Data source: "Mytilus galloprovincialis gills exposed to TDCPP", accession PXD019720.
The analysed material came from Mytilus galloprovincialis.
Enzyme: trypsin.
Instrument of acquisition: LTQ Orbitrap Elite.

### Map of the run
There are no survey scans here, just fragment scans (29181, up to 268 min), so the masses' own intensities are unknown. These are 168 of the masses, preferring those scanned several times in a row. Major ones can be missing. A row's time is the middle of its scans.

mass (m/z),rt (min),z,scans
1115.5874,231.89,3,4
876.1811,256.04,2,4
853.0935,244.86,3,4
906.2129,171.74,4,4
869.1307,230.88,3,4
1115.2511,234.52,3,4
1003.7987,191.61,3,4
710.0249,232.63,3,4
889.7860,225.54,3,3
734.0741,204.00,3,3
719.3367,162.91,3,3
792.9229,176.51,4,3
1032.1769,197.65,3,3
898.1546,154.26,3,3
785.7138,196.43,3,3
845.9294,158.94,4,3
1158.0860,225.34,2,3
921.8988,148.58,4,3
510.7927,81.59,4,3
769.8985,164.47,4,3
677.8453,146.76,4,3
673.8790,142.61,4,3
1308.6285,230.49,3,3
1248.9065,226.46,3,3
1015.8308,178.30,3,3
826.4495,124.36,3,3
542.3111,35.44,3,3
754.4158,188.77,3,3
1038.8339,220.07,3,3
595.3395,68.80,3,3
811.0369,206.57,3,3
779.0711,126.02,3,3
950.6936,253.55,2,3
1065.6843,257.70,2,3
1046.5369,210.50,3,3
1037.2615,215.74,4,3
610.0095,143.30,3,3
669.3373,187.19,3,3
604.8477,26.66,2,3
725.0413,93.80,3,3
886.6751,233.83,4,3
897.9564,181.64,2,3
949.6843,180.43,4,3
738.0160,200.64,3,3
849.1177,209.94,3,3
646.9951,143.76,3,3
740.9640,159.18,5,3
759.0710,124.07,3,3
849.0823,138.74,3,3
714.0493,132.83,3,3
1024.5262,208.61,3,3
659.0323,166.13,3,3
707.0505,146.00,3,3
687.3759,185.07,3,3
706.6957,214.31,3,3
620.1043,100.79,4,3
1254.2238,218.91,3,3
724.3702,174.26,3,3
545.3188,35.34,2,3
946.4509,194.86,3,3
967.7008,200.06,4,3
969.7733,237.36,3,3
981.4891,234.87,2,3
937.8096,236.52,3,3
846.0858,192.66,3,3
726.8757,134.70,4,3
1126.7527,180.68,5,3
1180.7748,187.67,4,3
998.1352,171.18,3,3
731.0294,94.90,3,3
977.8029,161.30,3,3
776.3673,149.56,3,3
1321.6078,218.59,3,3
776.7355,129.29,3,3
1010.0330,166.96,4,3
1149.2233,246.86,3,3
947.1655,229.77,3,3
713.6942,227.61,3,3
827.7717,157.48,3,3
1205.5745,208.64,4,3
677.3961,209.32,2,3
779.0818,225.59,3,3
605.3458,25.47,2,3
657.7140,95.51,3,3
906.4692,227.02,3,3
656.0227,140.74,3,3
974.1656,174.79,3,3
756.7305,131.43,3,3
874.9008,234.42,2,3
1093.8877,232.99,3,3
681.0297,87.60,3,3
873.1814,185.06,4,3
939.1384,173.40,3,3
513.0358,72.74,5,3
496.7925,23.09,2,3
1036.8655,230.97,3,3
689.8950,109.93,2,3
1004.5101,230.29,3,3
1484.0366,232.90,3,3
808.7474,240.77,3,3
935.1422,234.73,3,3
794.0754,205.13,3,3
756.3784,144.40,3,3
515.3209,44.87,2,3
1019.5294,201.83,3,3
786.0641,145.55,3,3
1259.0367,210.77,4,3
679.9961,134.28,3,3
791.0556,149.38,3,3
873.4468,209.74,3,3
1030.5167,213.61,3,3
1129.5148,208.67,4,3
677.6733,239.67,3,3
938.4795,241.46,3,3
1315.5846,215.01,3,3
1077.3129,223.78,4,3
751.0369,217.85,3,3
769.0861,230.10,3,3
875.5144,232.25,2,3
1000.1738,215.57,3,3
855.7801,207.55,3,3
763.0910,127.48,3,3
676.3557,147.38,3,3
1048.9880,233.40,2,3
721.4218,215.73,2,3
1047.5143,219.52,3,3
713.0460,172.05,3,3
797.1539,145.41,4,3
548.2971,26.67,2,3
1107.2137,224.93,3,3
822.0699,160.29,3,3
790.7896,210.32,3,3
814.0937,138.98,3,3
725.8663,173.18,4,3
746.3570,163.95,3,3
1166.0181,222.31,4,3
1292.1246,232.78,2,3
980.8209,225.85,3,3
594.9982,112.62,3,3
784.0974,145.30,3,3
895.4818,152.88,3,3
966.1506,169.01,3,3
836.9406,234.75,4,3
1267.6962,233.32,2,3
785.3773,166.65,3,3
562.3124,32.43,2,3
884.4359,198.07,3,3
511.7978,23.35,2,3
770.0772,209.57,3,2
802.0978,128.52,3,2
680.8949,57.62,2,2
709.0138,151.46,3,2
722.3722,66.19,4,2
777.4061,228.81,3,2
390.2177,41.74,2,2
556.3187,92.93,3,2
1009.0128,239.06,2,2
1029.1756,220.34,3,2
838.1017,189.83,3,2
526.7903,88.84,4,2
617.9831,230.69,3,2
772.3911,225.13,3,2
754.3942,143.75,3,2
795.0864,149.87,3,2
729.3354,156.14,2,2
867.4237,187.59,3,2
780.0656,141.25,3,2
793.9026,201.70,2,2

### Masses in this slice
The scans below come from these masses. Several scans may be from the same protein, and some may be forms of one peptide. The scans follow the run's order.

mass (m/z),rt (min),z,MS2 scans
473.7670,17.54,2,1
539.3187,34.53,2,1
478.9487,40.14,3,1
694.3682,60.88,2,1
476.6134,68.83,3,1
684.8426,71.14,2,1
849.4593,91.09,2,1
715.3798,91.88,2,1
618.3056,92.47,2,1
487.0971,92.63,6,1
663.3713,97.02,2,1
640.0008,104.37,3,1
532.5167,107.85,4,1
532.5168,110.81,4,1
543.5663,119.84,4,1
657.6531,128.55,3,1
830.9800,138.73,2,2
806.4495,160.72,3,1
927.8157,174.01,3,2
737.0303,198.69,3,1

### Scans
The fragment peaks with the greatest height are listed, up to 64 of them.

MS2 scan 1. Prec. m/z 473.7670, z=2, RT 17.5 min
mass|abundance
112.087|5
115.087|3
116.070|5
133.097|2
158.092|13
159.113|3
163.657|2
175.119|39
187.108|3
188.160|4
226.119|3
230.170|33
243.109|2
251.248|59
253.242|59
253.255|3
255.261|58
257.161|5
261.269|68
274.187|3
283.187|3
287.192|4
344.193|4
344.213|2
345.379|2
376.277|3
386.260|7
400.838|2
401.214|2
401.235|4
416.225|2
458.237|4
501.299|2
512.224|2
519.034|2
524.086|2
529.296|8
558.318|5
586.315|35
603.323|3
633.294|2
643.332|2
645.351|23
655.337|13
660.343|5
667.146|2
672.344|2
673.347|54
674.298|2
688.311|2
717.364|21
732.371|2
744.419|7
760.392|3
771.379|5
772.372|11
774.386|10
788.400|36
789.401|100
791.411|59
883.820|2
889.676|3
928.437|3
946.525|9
Peak annotations: immonium R-NH3 112.087, y1-NH3 158.092, y1 175.119, whole tag 230.170, internal GGAG 243.109, y2-NH3 257.161, y2 274.187, b1 287.192, y3-NH3 344.193, b2 344.213, y4-NH3 401.214, b3 401.235, y5-NH3 458.237, a5 501.299, b5 529.296, a6 558.318, b6 586.315, y7 603.323, a7 645.351, b7-H2O 655.337, y8 660.343, b7 673.347, precursor 946.525
Rank 1: (tmt)-GGGAGGSVR, probability 0.99

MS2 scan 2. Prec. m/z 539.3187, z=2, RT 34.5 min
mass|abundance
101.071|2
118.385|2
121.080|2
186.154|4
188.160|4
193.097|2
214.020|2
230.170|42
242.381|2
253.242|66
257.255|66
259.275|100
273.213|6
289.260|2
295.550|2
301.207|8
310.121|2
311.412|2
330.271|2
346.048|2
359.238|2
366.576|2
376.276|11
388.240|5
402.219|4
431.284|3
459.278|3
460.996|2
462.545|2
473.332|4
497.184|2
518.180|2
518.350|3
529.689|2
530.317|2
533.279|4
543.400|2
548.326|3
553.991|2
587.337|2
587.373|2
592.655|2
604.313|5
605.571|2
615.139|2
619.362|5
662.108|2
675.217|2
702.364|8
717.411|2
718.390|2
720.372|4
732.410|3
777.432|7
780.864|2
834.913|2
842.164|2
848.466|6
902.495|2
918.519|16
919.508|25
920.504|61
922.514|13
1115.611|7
Peak annotations: whole tag 230.170, a1 273.213, b1 301.207, y1 376.276, b2 388.240, a3 431.284, b3 459.278, b4 530.317, y3 548.326, b5 587.337, y4 619.362, b6 702.364, y6 777.432
Rank 1: (tmt)-ASAAGDK(tmt), probability 0.90

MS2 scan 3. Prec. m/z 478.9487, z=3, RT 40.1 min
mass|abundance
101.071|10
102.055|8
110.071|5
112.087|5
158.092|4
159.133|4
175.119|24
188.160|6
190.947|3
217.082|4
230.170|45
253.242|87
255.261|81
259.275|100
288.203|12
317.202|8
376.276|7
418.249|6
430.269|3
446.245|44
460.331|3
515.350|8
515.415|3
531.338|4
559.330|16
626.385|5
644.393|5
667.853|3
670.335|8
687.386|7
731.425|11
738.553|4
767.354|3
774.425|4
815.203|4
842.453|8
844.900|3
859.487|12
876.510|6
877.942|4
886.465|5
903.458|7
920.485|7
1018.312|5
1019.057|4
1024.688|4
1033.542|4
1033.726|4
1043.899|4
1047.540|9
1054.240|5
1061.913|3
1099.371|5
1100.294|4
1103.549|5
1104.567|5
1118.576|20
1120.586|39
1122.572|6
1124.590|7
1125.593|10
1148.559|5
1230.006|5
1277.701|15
Peak annotations: immonium Q 101.071, immonium E 102.055, immonium R-NH3 112.087, y1-NH3 158.092, y1 175.119, whole tag 230.170, b1 317.202, a2 418.249, b2 446.245, y2-NH3 515.350, a3 531.338, b3 559.330, y3-NH3 644.393, b4 687.386, y4-NH3 731.425, b5 774.425, y5-NH3 859.487, y5 876.510, b6 903.458
Rank 1: (tmt)-SELQSEK(tmt)R, probability 0.99

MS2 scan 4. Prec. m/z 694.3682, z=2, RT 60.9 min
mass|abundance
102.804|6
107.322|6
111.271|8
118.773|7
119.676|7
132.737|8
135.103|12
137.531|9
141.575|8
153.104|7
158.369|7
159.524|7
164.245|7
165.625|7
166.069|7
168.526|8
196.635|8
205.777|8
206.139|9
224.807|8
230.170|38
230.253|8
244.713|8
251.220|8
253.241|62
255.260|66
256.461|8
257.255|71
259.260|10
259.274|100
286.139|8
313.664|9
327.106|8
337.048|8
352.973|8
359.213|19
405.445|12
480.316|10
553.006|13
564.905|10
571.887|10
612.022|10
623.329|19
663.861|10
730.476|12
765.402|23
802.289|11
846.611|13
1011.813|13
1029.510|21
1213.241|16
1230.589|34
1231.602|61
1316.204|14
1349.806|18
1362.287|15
Peak annotations: whole tag 230.170, b1 359.213, b3 623.329, b5 765.402, y7 1029.510
Rank 1: (tmt)-EYTAAC(cam)SK(tmt), probability 0.90

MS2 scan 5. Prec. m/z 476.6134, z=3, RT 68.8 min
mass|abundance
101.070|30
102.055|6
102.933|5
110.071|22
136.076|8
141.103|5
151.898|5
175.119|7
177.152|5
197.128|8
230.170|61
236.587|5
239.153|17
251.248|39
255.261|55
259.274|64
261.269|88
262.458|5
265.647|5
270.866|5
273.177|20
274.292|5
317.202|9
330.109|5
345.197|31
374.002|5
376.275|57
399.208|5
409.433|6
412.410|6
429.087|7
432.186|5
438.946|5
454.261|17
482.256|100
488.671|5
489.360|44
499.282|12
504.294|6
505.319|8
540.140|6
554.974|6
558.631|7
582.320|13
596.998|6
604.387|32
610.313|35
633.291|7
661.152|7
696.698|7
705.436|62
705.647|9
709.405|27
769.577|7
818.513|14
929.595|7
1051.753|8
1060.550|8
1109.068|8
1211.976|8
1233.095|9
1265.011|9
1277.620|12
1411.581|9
Peak annotations: immonium Q 101.070, immonium H 110.071, whole tag 230.170, a1 317.202, b1 345.197, y1 376.275, a2 454.261, b2 482.256, y2 489.360, a3 582.320, y3 604.387, b3 610.313, y4 705.436, y5 818.513
Rank 1: (tmt)-DHQITDIK(tmt), probability 0.98

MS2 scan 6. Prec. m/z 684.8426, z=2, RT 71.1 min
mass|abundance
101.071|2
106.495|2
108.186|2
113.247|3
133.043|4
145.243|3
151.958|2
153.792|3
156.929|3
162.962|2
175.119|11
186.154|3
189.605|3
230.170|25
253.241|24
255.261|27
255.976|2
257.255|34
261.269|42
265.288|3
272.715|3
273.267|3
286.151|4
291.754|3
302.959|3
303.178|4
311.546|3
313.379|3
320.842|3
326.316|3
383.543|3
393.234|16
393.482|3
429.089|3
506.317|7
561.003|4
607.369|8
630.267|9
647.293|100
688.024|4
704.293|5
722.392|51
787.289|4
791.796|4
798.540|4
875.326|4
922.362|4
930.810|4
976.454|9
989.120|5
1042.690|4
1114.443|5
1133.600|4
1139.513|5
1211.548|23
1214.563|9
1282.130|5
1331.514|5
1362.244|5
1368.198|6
Peak annotations: immonium Q 101.071, immonium C(cam) 133.043, y1 175.119, whole tag 230.170, y2-NH3 286.151, y2 303.178, b1 393.234, b2 506.317, b3 607.369, y5-NH3 630.267, y5 647.293, b4 722.392, y8 976.454
Rank 1: (tmt)-YITDPSC(cam)QR, probability 0.99

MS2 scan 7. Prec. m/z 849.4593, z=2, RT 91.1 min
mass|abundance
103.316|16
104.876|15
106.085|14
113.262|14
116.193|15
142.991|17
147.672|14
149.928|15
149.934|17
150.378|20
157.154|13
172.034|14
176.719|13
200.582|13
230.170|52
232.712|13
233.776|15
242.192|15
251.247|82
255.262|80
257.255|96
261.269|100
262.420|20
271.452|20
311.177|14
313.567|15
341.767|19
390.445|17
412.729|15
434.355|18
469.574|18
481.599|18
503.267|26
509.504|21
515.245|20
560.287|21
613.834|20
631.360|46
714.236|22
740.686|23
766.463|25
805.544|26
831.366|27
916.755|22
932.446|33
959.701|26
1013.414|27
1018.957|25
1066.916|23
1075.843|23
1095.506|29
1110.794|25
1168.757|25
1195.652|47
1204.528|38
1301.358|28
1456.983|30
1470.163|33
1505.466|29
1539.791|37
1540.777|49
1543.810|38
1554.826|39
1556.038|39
Peak annotations: whole tag 230.170, b3 503.267, b4 560.287, y4 766.463, b8 932.446, b9 1095.506, y9 1195.652
Rank 1: (tmt)-GTDGVASDYQVK(tmt), probability 0.90

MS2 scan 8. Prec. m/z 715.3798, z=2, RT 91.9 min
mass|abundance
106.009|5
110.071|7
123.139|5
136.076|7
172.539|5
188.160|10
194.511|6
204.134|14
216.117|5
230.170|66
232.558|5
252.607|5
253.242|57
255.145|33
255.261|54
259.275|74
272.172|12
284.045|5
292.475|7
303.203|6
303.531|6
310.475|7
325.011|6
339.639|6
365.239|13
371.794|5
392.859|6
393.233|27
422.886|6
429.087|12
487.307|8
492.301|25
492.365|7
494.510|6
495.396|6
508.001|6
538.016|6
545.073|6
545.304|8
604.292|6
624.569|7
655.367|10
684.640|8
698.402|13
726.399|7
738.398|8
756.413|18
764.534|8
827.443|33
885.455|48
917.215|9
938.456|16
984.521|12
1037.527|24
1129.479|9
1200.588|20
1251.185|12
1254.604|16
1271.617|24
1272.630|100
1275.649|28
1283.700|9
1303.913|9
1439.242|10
Peak annotations: immonium Y 136.076, whole tag 230.170, y2-NH3 255.145, y2 272.172, a1 365.239, b1 393.233, b2 492.301, y5 545.304, b3 655.367, b4-H2O 738.398, b4 756.413, b5 885.455, y8 938.456, b6 984.521, y9 1037.527
Rank 1: (tmt)-YVYTEVSSPR, probability 0.99

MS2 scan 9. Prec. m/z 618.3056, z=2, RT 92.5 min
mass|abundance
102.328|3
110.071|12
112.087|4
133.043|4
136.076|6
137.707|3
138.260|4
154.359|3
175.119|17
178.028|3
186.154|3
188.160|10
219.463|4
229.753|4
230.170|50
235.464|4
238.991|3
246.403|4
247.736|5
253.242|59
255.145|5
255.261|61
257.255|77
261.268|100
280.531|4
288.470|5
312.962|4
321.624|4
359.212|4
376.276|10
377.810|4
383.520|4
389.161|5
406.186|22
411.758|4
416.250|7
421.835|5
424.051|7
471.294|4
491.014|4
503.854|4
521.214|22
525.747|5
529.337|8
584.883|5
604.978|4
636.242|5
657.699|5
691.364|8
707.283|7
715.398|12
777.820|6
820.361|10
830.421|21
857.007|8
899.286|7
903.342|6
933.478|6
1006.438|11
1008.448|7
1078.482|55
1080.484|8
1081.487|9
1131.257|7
Peak annotations: immonium R-NH3 112.087, immonium C(cam) 133.043, y1 175.119, whole tag 230.170, y3-NH3 389.161, y3 406.186, b1 416.250, y4 521.214, b2 529.337, y5 636.242, y6 707.283, b4 715.398, y7 820.361, b5 830.421
Rank 1: (tmt)-WIADDC(cam)AR, probability 0.99

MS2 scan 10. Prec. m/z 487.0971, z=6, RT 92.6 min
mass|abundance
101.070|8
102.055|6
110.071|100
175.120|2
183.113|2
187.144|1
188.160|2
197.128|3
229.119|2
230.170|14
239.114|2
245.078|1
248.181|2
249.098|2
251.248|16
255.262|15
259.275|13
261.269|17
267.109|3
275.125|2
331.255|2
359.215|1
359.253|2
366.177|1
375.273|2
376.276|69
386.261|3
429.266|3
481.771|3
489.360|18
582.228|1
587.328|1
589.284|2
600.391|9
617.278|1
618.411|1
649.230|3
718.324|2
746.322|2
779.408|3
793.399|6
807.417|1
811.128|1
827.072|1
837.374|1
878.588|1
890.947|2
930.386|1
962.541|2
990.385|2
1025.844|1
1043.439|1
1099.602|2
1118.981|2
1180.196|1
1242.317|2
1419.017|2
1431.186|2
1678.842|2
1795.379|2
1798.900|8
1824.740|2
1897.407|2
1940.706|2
Peak annotations: immonium Q 101.070, immonium E 102.055, immonium H 110.071, internal LD 229.119, whole tag 230.170, internal HE-CO 239.114, internal DE 245.078, internal HE-H2O 249.098, internal HE 267.109, internal HH 275.125, b1 359.215, y1-NH3 359.253, internal DHL 366.177, y1 376.276, b4^2 481.771, y2 489.360, y3-NH3 600.391, b9^2 793.399, b11-H2O^2 890.947, b4 962.541, b5 1099.602, b11 1798.900
Rank 1: (tmt)-EMK(tmt)DHLDEEVNHHEVQIK(tmt), probability 0.90

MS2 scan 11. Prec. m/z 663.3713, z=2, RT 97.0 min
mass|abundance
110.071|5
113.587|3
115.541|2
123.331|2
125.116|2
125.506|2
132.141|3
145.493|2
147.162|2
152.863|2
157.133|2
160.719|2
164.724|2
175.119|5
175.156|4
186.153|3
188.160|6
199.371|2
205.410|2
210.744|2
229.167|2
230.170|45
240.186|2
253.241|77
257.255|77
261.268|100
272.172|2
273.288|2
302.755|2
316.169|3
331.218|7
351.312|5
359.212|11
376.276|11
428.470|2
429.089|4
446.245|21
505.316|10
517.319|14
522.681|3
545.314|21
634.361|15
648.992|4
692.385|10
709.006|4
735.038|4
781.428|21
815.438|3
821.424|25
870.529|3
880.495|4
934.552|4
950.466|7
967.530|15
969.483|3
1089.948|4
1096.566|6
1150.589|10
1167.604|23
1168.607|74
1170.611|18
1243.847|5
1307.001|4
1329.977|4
Peak annotations: whole tag 230.170, a1 331.218, b1 359.212, y1 376.276, b2 446.245, y2 505.316, a3 517.319, b3 545.314, y3 634.361, b4 692.385, y4 781.428, b5 821.424, y5 880.495, b6 950.466, y6 967.530
Rank 1: (tmt)-ESVFEEK(tmt), probability 0.99

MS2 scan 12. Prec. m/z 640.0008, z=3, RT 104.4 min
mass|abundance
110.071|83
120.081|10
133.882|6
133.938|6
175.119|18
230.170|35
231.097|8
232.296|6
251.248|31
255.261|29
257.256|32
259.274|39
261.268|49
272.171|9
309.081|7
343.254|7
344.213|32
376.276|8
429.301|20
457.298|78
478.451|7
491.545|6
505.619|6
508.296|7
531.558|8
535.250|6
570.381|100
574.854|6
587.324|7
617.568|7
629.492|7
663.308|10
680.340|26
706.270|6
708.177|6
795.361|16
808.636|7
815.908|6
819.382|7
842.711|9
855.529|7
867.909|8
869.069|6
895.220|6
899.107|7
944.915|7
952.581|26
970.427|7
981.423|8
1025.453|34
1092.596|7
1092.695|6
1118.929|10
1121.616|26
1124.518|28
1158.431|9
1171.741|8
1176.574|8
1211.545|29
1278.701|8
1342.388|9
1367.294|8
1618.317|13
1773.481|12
Peak annotations: immonium H 110.071, immonium F 120.081, y1 175.119, whole tag 230.170, internal TE 231.097, b1 344.213, a2 429.301, b2 457.298, y4-NH3 535.250, b3 570.381, y5-NH3 663.308, y5 680.340, y6 795.361, y8 1025.453, y9 1124.518, y10 1211.545
Rank 1: (tmt)-NIIHSVTEDQFTER, probability 0.99

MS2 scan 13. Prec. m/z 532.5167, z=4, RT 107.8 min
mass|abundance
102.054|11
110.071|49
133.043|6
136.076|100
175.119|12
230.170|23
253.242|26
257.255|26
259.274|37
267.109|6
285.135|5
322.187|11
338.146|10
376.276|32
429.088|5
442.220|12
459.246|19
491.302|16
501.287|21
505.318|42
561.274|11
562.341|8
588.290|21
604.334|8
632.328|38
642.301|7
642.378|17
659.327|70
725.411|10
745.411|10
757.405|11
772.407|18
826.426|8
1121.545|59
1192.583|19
Peak annotations: immonium E 102.054, immonium H 110.071, immonium Y 136.076, y1 175.119, whole tag 230.170, internal EH 267.109, internal HF 285.135, y2 322.187, internal AEH 338.146, y3-NH3 442.220, y3 459.246, b7^2 561.274, y4 588.290, y5-NH3 642.301, y5 659.327, y6 772.407, b5-NH3 826.426, b7 1121.545, b8 1192.583
Rank 1: (tmt)-RAQEEYDAYIAEHFR, probability 0.99

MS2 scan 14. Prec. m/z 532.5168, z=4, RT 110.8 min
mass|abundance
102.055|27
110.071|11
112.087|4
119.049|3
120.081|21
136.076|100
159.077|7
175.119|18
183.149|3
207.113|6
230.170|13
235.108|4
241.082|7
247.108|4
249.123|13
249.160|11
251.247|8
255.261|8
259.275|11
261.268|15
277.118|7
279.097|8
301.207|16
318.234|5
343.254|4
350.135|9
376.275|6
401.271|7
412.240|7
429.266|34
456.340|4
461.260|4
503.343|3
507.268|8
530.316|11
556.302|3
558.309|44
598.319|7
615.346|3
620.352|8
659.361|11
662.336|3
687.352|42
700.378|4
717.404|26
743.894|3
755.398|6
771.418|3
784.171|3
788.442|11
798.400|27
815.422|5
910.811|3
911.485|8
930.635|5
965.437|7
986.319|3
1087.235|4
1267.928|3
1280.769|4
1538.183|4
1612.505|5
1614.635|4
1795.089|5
Peak annotations: immonium E 102.055, immonium H 110.071, immonium R-NH3 112.087, immonium F 120.081, immonium Y 136.076, y1 175.119, internal AY-CO 207.113, whole tag 230.170, internal AY 235.108, internal YD 279.097, b1 301.207, internal YDA 350.135, a2 401.271, b2-NH3 412.240, b2 429.266, y3-NH3 461.260, a3 530.316, b3 558.309, y4-NH3 598.319, y4 615.346, a4 659.361, b4 687.352, y6-NH3 798.400, y6 815.422, y7-NH3 911.485, b6 965.437
Rank 1: (tmt)-AQEEYDAYIAEHFRR, probability 0.99

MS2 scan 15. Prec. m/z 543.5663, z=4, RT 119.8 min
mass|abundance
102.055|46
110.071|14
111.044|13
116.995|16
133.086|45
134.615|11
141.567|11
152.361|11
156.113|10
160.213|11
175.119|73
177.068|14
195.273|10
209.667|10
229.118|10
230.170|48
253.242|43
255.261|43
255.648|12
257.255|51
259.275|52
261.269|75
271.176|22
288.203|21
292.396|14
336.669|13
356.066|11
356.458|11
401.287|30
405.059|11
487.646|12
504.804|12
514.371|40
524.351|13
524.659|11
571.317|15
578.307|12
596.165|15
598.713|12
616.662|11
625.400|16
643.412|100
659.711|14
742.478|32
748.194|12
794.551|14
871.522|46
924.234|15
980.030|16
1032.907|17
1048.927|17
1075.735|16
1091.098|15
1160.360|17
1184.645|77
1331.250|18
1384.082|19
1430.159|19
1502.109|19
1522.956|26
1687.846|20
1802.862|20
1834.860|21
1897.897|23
Peak annotations: immonium E 102.055, y1 175.119, whole tag 230.170, y2-NH3 271.176, y2 288.203, y3 401.287, y4 514.371, y5-H2O 625.400, y5 643.412, y6 742.478, y7 871.522, y10 1184.645
Rank 1: (tmt)-EK(tmt)RDPSEEVEILLR, probability 0.99

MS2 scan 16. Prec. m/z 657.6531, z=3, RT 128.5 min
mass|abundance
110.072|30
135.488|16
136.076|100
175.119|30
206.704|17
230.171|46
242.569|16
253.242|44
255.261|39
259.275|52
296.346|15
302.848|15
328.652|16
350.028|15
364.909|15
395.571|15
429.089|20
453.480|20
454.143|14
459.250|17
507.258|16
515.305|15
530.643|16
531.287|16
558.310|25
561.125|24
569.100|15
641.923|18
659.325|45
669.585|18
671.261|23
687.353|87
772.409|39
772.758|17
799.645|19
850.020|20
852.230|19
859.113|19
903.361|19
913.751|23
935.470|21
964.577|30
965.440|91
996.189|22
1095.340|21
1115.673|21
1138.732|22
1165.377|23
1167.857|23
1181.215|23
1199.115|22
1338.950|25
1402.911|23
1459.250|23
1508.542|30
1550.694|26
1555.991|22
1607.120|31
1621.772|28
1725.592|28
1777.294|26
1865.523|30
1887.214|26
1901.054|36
Relative to scan 13, the neutral mass is about 156.10 Da lighter. Recurring here: that scan's y1, y3, y5 and y6. Moved by the same mass: scan 13's b7 to 965.440 (b6 here).
Peak annotations: immonium H 110.072, immonium Y 136.076, y1 175.119, whole tag 230.171, y3 459.250, b3 558.310, y5 659.325, b4 687.353, y6 772.409, y7 935.470, b6 965.440
Rank 1: (tmt)-AQEEYDAYIAEHFR, probability 0.99

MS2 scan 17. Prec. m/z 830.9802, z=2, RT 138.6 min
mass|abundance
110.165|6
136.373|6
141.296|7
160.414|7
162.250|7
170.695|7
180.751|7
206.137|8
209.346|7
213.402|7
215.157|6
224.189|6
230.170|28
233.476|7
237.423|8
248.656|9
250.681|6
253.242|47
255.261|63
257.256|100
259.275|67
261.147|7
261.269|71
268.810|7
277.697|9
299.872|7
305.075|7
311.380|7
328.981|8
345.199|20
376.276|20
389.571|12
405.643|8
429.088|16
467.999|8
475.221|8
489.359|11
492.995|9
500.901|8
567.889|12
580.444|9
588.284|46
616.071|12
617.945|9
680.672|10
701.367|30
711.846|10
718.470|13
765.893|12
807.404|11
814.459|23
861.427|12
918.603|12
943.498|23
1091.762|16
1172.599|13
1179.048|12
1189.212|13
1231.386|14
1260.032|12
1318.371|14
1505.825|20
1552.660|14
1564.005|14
Peak annotations: whole tag 230.170, b1 345.199, y1 376.276, y2 489.359, b3 588.284, b4 701.367, y4 718.470, b5 814.459, b6 943.498, b8 1172.599
Rank 1: (tmt)-DQDLLEQTLK(tmt), probability 0.99

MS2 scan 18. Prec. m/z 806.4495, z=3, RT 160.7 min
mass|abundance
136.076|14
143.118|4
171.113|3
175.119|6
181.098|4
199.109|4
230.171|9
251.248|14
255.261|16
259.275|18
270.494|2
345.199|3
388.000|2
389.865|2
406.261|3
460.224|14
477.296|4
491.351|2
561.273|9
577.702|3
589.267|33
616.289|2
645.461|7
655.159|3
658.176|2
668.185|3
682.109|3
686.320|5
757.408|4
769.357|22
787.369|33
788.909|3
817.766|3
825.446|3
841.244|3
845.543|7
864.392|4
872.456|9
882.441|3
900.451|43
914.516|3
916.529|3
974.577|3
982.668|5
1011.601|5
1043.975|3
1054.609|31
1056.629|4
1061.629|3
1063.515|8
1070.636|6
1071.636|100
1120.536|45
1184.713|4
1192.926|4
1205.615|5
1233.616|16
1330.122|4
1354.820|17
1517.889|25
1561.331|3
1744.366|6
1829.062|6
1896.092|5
Peak annotations: immonium Y 136.076, internal GL-CO 143.118, internal GL 171.113, y1 175.119, internal PT-H2O 181.098, internal PT 199.109, whole tag 230.171, b1 345.199, b2 460.224, a3 561.273, b3 589.267, y3 645.461, b4 686.320, b5-H2O 769.357, b5 787.369, y5 845.543, a6 872.456, b6-H2O 882.441, b6 900.451, y6 974.577, y7-NH3 1054.609, b7 1063.515, y7 1071.636, b8 1120.536, y8 1184.713, b9 1233.616, y10 1354.820, y11 1517.889, y14 1829.062
Rank 1: (tmt)-DDEPTIYGLIPEAEIK(tmt)R, probability 0.99

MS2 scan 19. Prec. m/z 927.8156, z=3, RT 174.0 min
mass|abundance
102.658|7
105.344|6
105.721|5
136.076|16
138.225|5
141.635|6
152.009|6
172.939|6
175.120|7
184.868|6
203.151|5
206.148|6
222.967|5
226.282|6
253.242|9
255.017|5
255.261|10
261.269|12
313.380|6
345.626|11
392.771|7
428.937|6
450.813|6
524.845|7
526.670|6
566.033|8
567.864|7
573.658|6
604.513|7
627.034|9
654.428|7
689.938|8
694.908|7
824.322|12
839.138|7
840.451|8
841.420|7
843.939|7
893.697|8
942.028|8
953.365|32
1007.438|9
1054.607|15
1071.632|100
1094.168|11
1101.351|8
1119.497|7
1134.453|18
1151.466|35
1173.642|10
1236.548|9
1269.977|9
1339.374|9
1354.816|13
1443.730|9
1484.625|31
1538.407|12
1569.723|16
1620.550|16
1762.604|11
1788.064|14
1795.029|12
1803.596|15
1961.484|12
Against scan 18, this peptide measures about 364.10 Da heavier. Shared peaks include that scan's y1, y7 and y10. Shifted by that mass: scan 18's b2 to 824.322 (b6 here), b3 to 953.365 (b7 here), b5 to 1151.466 (b9 here), b8 to 1484.625 (b12 here).
Peak annotations: immonium Y 136.076, y1 175.120, b6 824.322, b7 953.365, y7-NH3 1054.607, y7 1071.632, b9 1151.466, y10 1354.816, b12 1484.625
Rank 1: (ac)-MYTRDDEPTIYGLIPEAEIK(tmt)R, probability 0.90

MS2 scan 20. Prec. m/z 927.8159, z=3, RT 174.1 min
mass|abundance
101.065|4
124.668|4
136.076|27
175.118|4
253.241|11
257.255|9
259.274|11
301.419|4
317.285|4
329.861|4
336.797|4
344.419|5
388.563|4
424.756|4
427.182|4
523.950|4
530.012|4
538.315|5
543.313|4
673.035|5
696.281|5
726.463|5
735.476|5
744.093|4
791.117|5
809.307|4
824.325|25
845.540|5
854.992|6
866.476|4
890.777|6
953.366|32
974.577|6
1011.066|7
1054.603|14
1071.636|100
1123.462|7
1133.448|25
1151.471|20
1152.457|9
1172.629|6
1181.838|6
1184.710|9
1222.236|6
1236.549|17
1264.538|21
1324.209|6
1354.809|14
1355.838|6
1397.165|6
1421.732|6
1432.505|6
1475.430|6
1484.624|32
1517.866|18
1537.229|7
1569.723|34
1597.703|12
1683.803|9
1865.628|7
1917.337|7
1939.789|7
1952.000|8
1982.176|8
The same precursor as scan 19 and at about the same time. Recurring here: that scan's b6, b7, b9, b12, y1, y7 and y10.
Peak annotations: immonium Y 136.076, y1 175.118, internal PEAE 427.182, b6 824.325, y5 845.540, b7 953.366, y6 974.577, y7-NH3 1054.603, y7 1071.636, a9 1123.462, b9-H2O 1133.448, b9 1151.471, y18^2 1172.629, y8 1184.710, a10 1236.549, b10 1264.538, y10 1354.809, b12 1484.624, y11 1517.866, a13 1569.723, b13 1597.703
Rank 1: (ac)-MYTRDDEPTIYGLIPEAEIK(tmt)R, probability 0.99

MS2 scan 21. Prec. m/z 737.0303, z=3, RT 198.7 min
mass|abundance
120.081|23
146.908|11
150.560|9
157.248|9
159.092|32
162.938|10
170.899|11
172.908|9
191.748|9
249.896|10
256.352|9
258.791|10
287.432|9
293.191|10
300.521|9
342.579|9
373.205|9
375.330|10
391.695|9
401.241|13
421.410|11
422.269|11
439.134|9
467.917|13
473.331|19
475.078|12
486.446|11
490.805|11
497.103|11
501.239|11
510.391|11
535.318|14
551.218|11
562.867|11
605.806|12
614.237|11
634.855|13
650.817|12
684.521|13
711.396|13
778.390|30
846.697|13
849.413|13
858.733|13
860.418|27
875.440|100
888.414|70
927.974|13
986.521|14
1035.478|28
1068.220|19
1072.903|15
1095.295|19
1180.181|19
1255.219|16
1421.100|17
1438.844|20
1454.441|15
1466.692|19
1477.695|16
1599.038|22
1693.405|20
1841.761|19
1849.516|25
Peak annotations: immonium F 120.081, immonium W 159.092, y7 778.390, a6 860.418, y8 875.440, b6 888.414, b7 1035.478
Rank 1: (tmt)-VDEEGEFLWPGFGDNIR, probability 0.90

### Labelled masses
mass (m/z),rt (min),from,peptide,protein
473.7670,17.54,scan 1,(tmt)-GGGAGGSVR,ATP synthase F1 subunit epsilon (A0A8B6EGJ2)
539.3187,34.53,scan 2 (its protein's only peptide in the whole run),(tmt)-ASAAGDK(tmt),MRH domain-containing protein (A0A8B6GV17) (rests on one peptide)
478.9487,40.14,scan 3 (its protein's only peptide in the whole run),(tmt)-SELQSEK(tmt)R,AP-1 complex subunit beta-1 (A0A8B6DB68) (rests on one peptide)
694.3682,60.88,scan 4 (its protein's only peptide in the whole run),(tmt)-EYTAAC(cam)SK(tmt),Vacuolar protein sorting-associated protein 28 homolog (A0A8B6CDX0) (rests on one peptide)
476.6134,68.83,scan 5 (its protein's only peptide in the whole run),(tmt)-DHQITDIK(tmt),B box-type domain-containing protein (A0A8B6G8A0) (rests on one peptide)
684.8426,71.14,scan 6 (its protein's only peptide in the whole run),(tmt)-YITDPSC(cam)QR,Uncharacterized protein (A0A3L5TT67) (rests on one peptide)
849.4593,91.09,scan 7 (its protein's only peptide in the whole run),(tmt)-GTDGVASDYQVK(tmt),Dynactin 1 (A0A8B6EGU4) (rests on one peptide)
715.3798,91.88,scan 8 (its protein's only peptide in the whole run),(tmt)-YVYTEVSSPR,Uncharacterized protein (A0A8B6DHB0) (rests on one peptide)
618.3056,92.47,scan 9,(tmt)-WIADDC(cam)AR,C-type lectin domain-containing protein (A0A8B6DK50)
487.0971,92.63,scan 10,(tmt)-EMK(tmt)DHLDEEVNHHEVQIK(tmt),ATP synthase F1 subunit epsilon (A0A8B6EGJ2)
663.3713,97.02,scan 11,(tmt)-ESVFEEK(tmt),Ribosomal protein S6 kinase (A0A8B6C8G8)
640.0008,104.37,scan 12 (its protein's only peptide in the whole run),(tmt)-NIIHSVTEDQFTER,Uncharacterized protein (A0A8B6GFF5) (rests on one peptide)
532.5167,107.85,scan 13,(tmt)-RAQEEYDAYIAEHFR,Enkurin
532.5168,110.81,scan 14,(tmt)-AQEEYDAYIAEHFRR,Enkurin
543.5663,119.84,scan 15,(tmt)-EK(tmt)RDPSEEVEILLR,Ribosomal protein S6 kinase (A0A8B6C8G8)
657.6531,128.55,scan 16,(tmt)-AQEEYDAYIAEHFR,Enkurin
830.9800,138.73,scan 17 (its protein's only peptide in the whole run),(tmt)-DQDLLEQTLK(tmt),Dienelactone hydrolase domain-containing protein (A0A8B6H4D2) (rests on one peptide)
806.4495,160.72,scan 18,(tmt)-DDEPTIYGLIPEAEIK(tmt)R,Enkurin
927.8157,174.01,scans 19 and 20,(ac)-MYTRDDEPTIYGLIPEAEIK(tmt)R,Enkurin
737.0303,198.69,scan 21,(tmt)-VDEEGEFLWPGFGDNIR,phosphoenolpyruvate carboxykinase (GTP) (A0A8B6CG53)

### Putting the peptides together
- Scans 1 and 10: 2 peptides of ATP synthase F1 subunit epsilon (MGAL_10B018204, A0A8B6EGJ2). These scans cover residues 12-20 and 48-65 of its 95 residues.
- Scans 11 and 15: 2 peptides of Ribosomal protein S6 kinase (MGAL_10B027742, A0A8B6C8G8). These scans cover residues 208-214 and 449-462 of its 732 residues.
- Scans 13, 14, 16, 18, 19 and 20: 5 peptides of Enkurin (Enkurin, N0E3X2). These scans cover residues 1-21 and 169-184 of its 256 residues.